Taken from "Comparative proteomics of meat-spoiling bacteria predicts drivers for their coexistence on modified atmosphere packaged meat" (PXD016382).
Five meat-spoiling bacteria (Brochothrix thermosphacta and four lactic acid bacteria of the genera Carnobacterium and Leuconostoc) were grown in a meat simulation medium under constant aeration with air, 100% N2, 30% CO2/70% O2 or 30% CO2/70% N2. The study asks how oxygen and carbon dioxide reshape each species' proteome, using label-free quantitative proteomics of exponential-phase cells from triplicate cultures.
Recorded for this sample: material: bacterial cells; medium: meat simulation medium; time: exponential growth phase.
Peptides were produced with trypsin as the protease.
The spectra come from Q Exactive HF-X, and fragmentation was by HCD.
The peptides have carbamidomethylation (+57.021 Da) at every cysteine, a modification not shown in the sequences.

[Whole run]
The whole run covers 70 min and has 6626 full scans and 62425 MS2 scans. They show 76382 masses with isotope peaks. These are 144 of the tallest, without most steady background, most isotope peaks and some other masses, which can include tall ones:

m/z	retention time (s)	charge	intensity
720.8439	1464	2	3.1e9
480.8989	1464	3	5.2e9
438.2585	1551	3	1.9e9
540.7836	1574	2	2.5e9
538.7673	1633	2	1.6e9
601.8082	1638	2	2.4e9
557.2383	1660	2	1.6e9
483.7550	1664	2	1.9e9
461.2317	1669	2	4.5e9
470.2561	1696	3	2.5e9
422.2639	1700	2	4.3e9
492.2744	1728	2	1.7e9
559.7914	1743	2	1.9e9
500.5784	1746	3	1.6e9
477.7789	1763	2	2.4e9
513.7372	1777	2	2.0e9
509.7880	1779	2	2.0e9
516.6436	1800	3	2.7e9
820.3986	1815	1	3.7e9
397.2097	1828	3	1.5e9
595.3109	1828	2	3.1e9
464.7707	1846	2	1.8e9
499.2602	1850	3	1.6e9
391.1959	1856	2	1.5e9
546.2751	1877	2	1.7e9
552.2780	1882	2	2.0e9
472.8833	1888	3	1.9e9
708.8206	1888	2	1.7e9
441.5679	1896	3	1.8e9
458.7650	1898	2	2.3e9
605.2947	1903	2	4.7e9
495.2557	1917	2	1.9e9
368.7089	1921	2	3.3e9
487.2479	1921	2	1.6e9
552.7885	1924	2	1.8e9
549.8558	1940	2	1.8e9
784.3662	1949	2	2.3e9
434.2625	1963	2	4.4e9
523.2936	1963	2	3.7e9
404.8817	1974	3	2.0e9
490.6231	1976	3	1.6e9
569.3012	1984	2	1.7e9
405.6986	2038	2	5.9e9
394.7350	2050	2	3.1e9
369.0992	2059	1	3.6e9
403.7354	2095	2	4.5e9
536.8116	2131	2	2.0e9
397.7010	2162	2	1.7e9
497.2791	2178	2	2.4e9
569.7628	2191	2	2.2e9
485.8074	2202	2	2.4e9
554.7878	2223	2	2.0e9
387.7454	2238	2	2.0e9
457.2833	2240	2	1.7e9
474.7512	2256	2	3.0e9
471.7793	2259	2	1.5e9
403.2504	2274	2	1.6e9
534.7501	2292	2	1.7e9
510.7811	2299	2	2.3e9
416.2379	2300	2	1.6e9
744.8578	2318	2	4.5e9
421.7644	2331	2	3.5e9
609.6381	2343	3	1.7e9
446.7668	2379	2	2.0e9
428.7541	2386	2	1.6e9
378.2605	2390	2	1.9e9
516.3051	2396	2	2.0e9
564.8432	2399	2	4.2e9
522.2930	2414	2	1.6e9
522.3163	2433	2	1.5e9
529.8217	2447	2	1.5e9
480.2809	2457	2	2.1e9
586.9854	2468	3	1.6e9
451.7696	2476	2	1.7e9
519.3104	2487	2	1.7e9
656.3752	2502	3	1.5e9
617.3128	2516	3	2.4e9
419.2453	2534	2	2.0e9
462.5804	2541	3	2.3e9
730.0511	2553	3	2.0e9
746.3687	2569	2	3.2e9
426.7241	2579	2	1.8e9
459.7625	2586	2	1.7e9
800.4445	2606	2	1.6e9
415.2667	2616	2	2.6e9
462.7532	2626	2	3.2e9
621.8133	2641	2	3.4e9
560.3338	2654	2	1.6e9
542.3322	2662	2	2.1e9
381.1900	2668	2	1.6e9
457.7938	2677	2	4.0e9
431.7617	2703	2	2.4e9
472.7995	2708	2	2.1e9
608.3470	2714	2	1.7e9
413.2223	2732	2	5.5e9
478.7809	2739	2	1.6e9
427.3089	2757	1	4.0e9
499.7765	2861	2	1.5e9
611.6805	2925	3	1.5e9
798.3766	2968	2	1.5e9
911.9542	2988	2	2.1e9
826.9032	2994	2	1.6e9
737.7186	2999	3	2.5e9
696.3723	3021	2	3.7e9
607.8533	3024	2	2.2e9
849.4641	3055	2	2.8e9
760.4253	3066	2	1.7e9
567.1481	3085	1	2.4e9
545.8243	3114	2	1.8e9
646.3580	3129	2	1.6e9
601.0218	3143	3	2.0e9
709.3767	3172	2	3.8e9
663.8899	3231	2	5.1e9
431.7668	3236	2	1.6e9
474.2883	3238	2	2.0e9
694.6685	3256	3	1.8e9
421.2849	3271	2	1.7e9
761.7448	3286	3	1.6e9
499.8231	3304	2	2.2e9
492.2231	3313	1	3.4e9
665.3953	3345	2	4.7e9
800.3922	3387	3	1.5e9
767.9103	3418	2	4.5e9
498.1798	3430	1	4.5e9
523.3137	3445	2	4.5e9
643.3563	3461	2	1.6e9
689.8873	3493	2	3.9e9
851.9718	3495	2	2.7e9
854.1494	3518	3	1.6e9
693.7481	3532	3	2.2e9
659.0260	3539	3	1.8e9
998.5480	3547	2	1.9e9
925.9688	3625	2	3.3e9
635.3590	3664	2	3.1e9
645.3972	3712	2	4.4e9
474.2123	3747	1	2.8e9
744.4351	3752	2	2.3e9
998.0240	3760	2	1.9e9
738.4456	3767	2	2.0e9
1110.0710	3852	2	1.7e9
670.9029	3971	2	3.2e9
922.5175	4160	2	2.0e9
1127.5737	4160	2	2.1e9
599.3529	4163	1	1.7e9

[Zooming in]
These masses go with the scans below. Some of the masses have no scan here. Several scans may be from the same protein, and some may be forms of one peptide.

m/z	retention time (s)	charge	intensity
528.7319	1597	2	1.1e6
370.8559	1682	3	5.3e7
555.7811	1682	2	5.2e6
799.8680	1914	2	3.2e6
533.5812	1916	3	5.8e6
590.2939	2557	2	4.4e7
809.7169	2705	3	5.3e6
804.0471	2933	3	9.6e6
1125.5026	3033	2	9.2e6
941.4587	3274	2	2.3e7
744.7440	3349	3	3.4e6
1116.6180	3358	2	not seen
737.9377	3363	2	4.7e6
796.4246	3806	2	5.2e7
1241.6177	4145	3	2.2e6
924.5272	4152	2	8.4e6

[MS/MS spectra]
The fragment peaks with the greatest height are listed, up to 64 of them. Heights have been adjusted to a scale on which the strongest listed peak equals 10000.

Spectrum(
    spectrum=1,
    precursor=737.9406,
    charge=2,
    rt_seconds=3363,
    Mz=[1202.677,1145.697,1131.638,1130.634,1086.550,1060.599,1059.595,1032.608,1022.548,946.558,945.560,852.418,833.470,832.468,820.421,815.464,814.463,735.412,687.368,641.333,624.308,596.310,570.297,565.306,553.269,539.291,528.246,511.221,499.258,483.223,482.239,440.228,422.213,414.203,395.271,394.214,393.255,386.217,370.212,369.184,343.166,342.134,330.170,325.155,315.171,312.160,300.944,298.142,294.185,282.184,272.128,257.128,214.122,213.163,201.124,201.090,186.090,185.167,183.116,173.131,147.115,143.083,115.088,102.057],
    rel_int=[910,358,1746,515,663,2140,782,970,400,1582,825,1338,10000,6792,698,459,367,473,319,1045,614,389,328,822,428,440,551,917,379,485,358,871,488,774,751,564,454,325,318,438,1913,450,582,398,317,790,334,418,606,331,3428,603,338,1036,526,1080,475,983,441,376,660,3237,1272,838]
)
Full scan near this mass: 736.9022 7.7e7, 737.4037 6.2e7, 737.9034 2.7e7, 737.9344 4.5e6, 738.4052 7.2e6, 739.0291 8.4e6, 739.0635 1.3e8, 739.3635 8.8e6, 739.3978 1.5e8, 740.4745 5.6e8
Proposed sequence: ISEISIEQLTTIK
Match probability: 0.90
Source protein: LXG domain-containing protein (RAK27_02910, A0AAW9JZ42)
Peak annotations:
ion	m/z
imm. E	102.057
y1	147.115
a2	173.131
b2-H2O	183.116
b2	201.124
b3-H2O	312.160
b3	330.170
y7-H2O	814.463
y7-NH3	815.464
y7	832.468
y8	945.560
y9	1032.608
y10	1145.697

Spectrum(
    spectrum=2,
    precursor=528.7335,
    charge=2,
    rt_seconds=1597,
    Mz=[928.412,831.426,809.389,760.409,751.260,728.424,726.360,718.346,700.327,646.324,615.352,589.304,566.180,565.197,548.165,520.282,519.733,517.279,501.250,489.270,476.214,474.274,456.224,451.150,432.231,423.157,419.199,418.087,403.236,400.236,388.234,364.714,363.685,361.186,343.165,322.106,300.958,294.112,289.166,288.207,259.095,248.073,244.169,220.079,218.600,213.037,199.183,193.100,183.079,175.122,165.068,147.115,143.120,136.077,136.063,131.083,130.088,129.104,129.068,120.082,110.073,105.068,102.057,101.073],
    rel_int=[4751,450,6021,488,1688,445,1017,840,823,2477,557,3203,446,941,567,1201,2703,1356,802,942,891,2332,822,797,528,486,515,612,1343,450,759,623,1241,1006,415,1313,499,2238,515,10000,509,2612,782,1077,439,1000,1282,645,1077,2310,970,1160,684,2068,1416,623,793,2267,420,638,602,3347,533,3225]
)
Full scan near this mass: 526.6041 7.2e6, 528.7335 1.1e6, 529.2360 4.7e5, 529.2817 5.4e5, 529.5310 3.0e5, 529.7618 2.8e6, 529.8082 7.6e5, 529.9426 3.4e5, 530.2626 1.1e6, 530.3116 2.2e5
Proposed sequence: SCYEEVNR
Match probability: 0.99
Source protein: histidine kinase (RAK27_07285, A0AAW9JP97)
Peak annotations:
ion	m/z
imm. E	102.057
imm. Y	136.077
y1	175.122
a2	220.079
b2	248.073
y2	289.166
internal EVN	343.165
y3	388.234
y7-H2O^2	476.214
y4	517.279
y5	646.324
y6	809.389

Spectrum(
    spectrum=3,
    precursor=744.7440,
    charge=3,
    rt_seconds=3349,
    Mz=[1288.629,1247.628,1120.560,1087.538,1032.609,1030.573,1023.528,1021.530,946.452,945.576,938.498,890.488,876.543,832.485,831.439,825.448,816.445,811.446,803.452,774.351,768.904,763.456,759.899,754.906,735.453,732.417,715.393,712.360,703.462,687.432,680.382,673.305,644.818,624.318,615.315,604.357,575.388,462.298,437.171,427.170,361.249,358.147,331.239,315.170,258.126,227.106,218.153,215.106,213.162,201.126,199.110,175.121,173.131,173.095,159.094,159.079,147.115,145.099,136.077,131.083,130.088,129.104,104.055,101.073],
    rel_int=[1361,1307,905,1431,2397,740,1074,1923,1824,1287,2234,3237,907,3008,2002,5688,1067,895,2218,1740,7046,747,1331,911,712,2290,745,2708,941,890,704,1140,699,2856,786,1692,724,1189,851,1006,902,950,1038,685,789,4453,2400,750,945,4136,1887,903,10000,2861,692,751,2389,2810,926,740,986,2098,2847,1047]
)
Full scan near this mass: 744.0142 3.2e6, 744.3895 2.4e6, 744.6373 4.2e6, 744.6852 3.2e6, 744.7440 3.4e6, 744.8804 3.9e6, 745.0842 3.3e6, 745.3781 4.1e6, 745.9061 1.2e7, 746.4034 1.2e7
Relative to scan 1, the neutral mass is about 757.34 Da heavier. Recurring here: scan 1's y1, y7, y8 and y9. Shifted by that mass: scan 1's b3 to 1087.538 (b10 here).
Proposed sequence: TALDNDKISEISIEQLTTIK
Match probability: 0.90
Source protein: LXG domain-containing protein (RAK27_02910, A0AAW9JZ42)
Peak annotations:
ion	m/z
imm. Q	101.073
y1-H2O	129.104
y1-NH3	130.088
a2	145.099
y1	147.115
b2	173.095
y3	361.249
y4	462.298
y5	575.388
y7	832.485
y8	945.576
y18^2	1030.573
y9	1032.609
b10	1087.538

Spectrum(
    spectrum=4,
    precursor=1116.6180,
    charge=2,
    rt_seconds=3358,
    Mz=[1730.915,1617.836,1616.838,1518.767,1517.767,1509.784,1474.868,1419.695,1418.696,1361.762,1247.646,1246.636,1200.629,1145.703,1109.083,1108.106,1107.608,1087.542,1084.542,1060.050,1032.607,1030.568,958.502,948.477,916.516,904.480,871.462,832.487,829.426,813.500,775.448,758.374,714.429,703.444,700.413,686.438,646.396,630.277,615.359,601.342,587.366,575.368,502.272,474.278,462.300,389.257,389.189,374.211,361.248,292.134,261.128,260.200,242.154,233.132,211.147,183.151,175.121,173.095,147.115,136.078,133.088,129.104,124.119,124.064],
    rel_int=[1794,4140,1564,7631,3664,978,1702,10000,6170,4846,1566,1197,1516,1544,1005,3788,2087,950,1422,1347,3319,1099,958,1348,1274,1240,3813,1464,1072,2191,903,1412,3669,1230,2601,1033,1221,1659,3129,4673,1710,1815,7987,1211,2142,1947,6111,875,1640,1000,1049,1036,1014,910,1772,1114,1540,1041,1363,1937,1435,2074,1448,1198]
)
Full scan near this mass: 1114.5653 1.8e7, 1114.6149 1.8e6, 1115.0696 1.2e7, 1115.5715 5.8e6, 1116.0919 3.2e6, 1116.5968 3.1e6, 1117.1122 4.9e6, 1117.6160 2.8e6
The same neutral mass as scan 3, at another charge and at about the same time. The peaks in common include that scan's b2, b10, y1, y3, y4, y7, y9 and y18^2.
Proposed sequence: TALDNDKISEISIEQLTTIK
Match probability: 0.99
Source protein: LXG domain-containing protein (RAK27_02910, A0AAW9JZ42)
Peak annotations:
ion	m/z
y1-H2O	129.104
y1	147.115
b2	173.095
y2	260.200
y3	361.248
y4	462.300
b6	630.277
y6	703.444
b7	758.374
b15^2	829.426
y7	832.487
b8	871.462
y16^2	916.516
b9	958.502
y18^2	1030.568
y9	1032.607
b10	1087.542
p-H2O^2	1107.608
p-NH3^2	1108.106
y10	1145.703
b11	1200.629
y12	1361.762
y13	1474.868

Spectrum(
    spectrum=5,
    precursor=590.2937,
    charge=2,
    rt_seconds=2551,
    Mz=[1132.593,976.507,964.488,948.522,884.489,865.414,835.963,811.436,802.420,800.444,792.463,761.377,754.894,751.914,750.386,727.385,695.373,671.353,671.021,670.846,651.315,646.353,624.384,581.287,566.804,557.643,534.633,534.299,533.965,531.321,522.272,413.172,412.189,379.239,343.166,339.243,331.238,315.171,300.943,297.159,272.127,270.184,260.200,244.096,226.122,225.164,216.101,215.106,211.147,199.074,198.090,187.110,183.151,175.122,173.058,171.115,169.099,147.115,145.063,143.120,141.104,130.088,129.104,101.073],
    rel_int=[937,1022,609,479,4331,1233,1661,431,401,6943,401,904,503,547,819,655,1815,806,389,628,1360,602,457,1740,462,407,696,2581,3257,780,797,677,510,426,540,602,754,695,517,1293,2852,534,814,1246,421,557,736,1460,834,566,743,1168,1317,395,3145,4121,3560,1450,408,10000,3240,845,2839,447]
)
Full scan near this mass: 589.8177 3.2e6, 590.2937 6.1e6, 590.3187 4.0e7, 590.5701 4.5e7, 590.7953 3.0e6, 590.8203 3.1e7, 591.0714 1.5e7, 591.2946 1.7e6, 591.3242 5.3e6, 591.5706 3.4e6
Proposed sequence: QSVDVEAFER
Match probability: 0.90
Source protein: LXG domain-containing protein (RAK27_02910, A0AAW9JZ42)
Peak annotations:
ion	m/z
a1	101.073
y1	175.122
b2-H2O	198.090
b2-NH3	199.074
b2	216.101
b3-H2O	297.159
b3	315.171
b4-H2O	412.189
b4-NH3	413.172
y4	522.272
p-H2O^2	581.287
y5	651.315
y6	750.386
y7	865.414
y8	964.488

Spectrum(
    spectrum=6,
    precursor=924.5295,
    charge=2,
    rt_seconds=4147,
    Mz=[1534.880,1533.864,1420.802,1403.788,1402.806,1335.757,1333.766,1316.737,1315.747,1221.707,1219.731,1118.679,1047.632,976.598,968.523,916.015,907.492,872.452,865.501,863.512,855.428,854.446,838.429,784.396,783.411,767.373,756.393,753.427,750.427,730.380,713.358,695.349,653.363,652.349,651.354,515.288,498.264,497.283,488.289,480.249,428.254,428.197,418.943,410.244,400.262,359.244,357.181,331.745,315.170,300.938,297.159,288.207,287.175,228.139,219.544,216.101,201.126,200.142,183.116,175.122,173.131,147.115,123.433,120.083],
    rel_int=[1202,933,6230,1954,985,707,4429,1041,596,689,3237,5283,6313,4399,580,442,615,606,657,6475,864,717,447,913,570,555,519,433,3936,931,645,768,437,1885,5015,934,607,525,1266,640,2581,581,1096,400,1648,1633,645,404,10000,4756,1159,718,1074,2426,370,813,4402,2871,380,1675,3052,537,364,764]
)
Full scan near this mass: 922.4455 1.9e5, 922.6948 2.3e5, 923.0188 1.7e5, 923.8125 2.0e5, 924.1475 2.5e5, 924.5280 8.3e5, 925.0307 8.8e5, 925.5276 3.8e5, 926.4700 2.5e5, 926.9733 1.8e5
Proposed sequence: SLNLSNTAAILVYEALR
Match probability: 0.99
Source protein: Putative tRNA (cytidine(34)-2'-O)-methyltransferase (trmL, A0AAW9JU28)
Peak annotations:
ion	m/z
a2	173.131
y1	175.122
b2-H2O	183.116
internal LN-CO	200.142
b2	201.126
internal NT	216.101
internal LN	228.139
a3	287.175
y2	288.207
b3-H2O	297.159
b3	315.170
y3	359.244
a4	400.262
b4-H2O	410.244
b4	428.254
y4	488.289
b5-H2O	497.283
b5-NH3	498.264
b5	515.288
y5	651.354
b7-NH3	713.358
b7	730.380
y6	750.427
b8-H2O	783.411
b8-NH3	784.396
b9-H2O	854.446
b9-NH3	855.428
y7	863.512
b9	872.452
p-NH3^2	916.015
b10-NH3	968.523
y8	976.598
y9	1047.632
y10	1118.679
y11	1219.731
y12-H2O	1315.747
y12-NH3	1316.737
y12	1333.766
y13-H2O	1402.806
y13-NH3	1403.788
y13	1420.802
y14	1533.864

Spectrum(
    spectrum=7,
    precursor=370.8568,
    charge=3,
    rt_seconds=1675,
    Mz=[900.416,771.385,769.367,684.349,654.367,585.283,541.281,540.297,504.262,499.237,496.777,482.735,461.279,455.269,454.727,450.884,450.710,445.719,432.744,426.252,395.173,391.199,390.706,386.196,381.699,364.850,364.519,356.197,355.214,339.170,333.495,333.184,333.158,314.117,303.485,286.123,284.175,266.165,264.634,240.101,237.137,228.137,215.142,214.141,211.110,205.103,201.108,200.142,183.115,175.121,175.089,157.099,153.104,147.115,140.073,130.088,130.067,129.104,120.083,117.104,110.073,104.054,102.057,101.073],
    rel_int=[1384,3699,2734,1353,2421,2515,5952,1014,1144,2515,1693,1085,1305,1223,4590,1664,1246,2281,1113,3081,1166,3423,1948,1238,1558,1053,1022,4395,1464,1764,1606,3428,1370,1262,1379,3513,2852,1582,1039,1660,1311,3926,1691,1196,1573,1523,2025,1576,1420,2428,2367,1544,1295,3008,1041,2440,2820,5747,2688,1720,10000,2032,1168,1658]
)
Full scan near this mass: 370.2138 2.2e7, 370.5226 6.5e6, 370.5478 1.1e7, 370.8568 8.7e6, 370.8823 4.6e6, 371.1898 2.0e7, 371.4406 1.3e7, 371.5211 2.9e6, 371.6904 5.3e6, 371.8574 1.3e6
Proposed sequence: IPMNDEHVR
Match probability: 0.99
Source protein: Putative tRNA (cytidine(34)-2'-O)-methyltransferase (trmL, A0AAW9JU28)
Peak annotations:
ion	m/z
imm. E	102.057
imm. M	104.054
imm. H	110.073
y1	175.121
y8^3	333.158
y8^3 iso1	333.495
p-H2O^3	364.850
y7^2	450.710
y8^2	499.237
y4	540.297
y6	769.367
y7	900.416

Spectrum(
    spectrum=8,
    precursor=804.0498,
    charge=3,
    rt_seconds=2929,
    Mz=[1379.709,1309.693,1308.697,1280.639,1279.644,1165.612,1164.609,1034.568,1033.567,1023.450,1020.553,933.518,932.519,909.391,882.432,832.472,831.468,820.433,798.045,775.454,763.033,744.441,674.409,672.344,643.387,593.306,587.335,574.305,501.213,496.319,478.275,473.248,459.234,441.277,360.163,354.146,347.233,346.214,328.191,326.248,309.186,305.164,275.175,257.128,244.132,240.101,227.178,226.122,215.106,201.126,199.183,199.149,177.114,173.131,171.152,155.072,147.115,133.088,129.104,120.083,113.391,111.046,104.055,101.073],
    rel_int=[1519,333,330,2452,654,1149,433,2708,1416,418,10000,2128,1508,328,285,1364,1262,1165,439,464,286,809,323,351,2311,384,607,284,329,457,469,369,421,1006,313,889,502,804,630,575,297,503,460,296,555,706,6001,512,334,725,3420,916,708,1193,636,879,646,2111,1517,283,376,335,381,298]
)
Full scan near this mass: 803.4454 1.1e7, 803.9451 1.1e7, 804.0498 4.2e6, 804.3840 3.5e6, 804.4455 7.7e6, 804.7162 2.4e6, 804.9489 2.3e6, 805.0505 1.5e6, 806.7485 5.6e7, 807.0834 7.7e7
Proposed sequence: QQNFENMELTHNYGEIDKLS
Match probability: 0.60
Source protein: Putative tRNA (cytidine(34)-2'-O)-methyltransferase (trmL, A0AAW9JU28), if the peptide is right
Peak annotations:
ion	m/z
a1	101.073
imm. M	104.055
imm. F	120.083
y2-H2O	201.126
b2-NH3	240.101
b2	257.128
y3	347.233
b3-NH3	354.146
b4-NH3	501.213
p-H2O^3	798.045
y15^2	882.432
b15-H2O^2	909.391
b17-H2O^2	1023.450

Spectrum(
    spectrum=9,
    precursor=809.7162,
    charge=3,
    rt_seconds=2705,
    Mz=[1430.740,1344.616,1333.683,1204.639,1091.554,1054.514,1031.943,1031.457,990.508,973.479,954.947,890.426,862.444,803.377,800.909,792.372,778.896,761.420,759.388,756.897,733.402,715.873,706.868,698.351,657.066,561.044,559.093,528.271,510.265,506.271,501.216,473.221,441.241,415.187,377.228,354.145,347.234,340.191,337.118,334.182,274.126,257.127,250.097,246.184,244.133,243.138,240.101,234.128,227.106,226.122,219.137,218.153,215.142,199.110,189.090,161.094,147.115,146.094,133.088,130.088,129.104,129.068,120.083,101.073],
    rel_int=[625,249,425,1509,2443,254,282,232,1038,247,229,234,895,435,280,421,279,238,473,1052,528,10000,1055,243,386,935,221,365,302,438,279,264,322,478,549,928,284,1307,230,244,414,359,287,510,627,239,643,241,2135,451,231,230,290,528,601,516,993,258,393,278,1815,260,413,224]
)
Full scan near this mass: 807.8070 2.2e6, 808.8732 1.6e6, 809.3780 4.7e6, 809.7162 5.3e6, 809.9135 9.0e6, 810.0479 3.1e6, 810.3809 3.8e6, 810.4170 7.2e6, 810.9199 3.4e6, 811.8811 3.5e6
Proposed sequence: QQNFENM[Oxidation]ELTHNYGEIDKLS selected as M+1
Match probability: 0.90
Source protein: Putative tRNA (cytidine(34)-2'-O)-methyltransferase (trmL, A0AAW9JU28)
Peak annotations:
ion	m/z
a1	101.073
imm. F	120.083
y2	219.137
b2-NH3	240.101
b2	257.127
y3	347.234
b3-NH3	354.145
b4-NH3	501.216
y7	761.420
p-H2O^3	803.377
y15^2	890.426
y16^2	954.947
b17-NH3^2	1031.943

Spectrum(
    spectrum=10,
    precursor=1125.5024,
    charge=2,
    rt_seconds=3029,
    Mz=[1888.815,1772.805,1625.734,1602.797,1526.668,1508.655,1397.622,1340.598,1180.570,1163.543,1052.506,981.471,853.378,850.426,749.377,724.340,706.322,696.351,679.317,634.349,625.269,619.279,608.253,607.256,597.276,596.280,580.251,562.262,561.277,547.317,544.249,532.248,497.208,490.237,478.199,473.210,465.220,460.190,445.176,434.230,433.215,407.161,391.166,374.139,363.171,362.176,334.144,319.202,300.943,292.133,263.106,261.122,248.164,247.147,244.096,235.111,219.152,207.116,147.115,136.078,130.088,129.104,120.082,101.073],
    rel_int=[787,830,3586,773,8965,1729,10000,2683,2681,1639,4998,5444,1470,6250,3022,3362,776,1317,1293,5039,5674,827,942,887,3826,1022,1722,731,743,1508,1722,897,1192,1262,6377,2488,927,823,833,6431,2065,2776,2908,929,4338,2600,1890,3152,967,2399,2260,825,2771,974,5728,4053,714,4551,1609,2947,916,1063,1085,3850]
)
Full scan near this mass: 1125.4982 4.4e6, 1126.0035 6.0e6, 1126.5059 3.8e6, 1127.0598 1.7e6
Proposed sequence: AYQDFVEGCQAMTDSIDATK
Match probability: 0.99
Source protein: LXG domain-containing protein (RAK27_02910, A0AAW9JZ42)
Peak annotations:
ion	m/z
imm. Q	101.073
imm. F	120.082
y1-H2O	129.104
y1-NH3	130.088
imm. Y	136.078
y1	147.115
a2	207.116
internal FV-CO	219.152
b2	235.111
internal QD	244.096
internal FV	247.147
y2	248.164
internal DF	263.106
internal YQ	292.133
y3	319.202
internal DFV	362.176
b3	363.171
internal QDF	391.166
internal YQD	407.161
internal FVEG	433.215
y4	434.230
b4-H2O	460.190
b4	478.199
internal QDFV	490.237
y5	547.317
a5	597.276
b5-H2O	607.256
b5	625.269
y6	634.349
b6-H2O	706.322
b6	724.340
y7	749.377
y8	850.426
b7	853.378
y9	981.471
y10	1052.506
y11-NH3	1163.543
y11	1180.570
y12	1340.598
y13	1397.622
y14-H2O	1508.655
y14	1526.668
y15	1625.734
y16	1772.805

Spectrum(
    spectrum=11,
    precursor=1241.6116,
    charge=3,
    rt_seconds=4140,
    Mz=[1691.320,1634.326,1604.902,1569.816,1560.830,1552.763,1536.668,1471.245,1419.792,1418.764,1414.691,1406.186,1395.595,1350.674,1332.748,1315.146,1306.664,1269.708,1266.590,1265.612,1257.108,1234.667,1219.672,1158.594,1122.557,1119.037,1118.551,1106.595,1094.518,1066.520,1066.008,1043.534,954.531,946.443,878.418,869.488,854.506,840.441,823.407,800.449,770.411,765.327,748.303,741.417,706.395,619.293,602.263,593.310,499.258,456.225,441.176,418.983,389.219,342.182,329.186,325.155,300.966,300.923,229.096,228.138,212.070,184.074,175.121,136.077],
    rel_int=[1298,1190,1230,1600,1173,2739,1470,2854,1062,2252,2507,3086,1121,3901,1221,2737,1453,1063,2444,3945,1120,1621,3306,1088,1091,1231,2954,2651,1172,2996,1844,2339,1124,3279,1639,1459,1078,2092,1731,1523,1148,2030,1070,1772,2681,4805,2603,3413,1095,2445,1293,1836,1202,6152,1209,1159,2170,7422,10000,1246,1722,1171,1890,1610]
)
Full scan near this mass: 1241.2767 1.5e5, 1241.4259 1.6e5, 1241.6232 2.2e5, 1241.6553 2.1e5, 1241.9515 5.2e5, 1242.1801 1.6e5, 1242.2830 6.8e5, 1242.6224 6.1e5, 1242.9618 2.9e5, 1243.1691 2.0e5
Proposed sequence: NNINYYIQAVNTAITDTEDNGELLNEHFEVIR
Match probability: 0.90
Source protein: LXG domain-containing protein (RAK27_02910, A0AAW9JZ42)
Peak annotations:
ion	m/z
imm. Y	136.077
y1	175.121
b2-NH3	212.070
internal NI	228.138
b2	229.096
b3-NH3	325.155
b3	342.182
b4	456.225
b5-NH3	602.263
b5	619.293
b6-NH3	765.327
y6	800.449
b7-NH3	878.418
y8	1043.534
y18^2	1066.008
b9	1094.518
y19^2	1122.557
y22-NH3^2	1257.108
y22^2	1265.612
y10	1269.708
y23-NH3^2	1306.664
y23^2	1315.146
y24^2	1350.674
y25-NH3^2	1406.186
y25^2	1414.691
y26^2	1471.245
y27^2	1552.763
y13	1569.816
y28^2	1634.326
y29^2	1691.320

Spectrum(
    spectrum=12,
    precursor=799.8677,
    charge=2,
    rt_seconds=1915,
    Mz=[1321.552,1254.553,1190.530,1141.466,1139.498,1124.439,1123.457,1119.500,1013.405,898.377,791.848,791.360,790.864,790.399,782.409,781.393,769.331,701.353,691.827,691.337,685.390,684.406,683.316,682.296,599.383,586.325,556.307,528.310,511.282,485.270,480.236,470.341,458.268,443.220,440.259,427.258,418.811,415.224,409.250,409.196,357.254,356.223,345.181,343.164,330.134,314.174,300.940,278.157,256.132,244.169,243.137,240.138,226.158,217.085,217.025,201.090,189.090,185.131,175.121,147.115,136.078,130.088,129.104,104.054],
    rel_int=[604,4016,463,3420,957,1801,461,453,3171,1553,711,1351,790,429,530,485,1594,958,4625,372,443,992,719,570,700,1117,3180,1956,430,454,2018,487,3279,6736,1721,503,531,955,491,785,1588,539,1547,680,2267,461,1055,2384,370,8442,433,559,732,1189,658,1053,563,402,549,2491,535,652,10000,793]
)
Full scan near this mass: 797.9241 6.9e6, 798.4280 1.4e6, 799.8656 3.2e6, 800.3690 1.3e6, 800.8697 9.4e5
Proposed sequence: SEKLQDESSDAMMK
Match probability: 0.99
Source protein: LXG domain-containing protein (RAK27_02910, A0AAW9JZ42)
Peak annotations:
ion	m/z
imm. M	104.054
y1-H2O	129.104
y1-NH3	130.088
y1	147.115
a2	189.090
b2	217.085
y2	278.157
b3	345.181
y3	409.196
b4-H2O	440.259
b4	458.268
y4	480.236
b5	586.325
y6	682.296
y12-NH3^2	683.316
y12^2	691.827
b6	701.353
y7	769.331
p-H2O^2	790.864
p-NH3^2	791.360
y8	898.377
y9	1013.405
b10	1119.500
y10-H2O	1123.457
y10-NH3	1124.439
y10	1141.466
b11	1190.530
y11	1254.553

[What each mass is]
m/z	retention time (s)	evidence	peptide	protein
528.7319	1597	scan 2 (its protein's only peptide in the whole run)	SCYEEVNR	histidine kinase (A0AAW9JP97) (rests on one peptide)
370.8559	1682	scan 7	IPMNDEHVR	trmL
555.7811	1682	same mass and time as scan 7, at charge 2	IPMNDEHVR	trmL
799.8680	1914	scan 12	SEKLQDESSDAMMK	LXG domain-containing protein (A0AAW9JZ42)
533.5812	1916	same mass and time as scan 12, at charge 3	SEKLQDESSDAMMK	LXG domain-containing protein (A0AAW9JZ42)
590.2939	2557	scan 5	QSVDVEAFER	LXG domain-containing protein (A0AAW9JZ42)
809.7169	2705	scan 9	QQNFENM[Oxidation]ELTHNYGEIDKLS selected as M+1	trmL
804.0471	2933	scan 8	QQNFENMELTHNYGEIDKLS (uncertain)	trmL, if the peptide is right
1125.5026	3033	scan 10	AYQDFVEGCQAMTDSIDATK	LXG domain-containing protein (A0AAW9JZ42)
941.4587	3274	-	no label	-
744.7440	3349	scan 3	TALDNDKISEISIEQLTTIK	LXG domain-containing protein (A0AAW9JZ42)
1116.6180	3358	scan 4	TALDNDKISEISIEQLTTIK	LXG domain-containing protein (A0AAW9JZ42)
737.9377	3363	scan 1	ISEISIEQLTTIK	LXG domain-containing protein (A0AAW9JZ42)
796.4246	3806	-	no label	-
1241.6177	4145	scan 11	NNINYYIQAVNTAITDTEDNGELLNEHFEVIR	LXG domain-containing protein (A0AAW9JZ42)
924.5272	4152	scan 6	SLNLSNTAAILVYEALR	trmL

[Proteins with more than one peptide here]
- Scans 1, 3, 4, 5, 10, 11 and 12: 6 peptides of LXG domain-containing protein (RAK27_02910, A0AAW9JZ42). These scans cover residues 3-54 and 90-133 of its 143 residues.
- Scans 6, 7 and 9: 3 peptides of Putative tRNA (cytidine(34)-2'-O)-methyltransferase (trmL, A0AAW9JU28). These scans cover residues 125-170 of its 170 residues. Scan 8 may belong here too.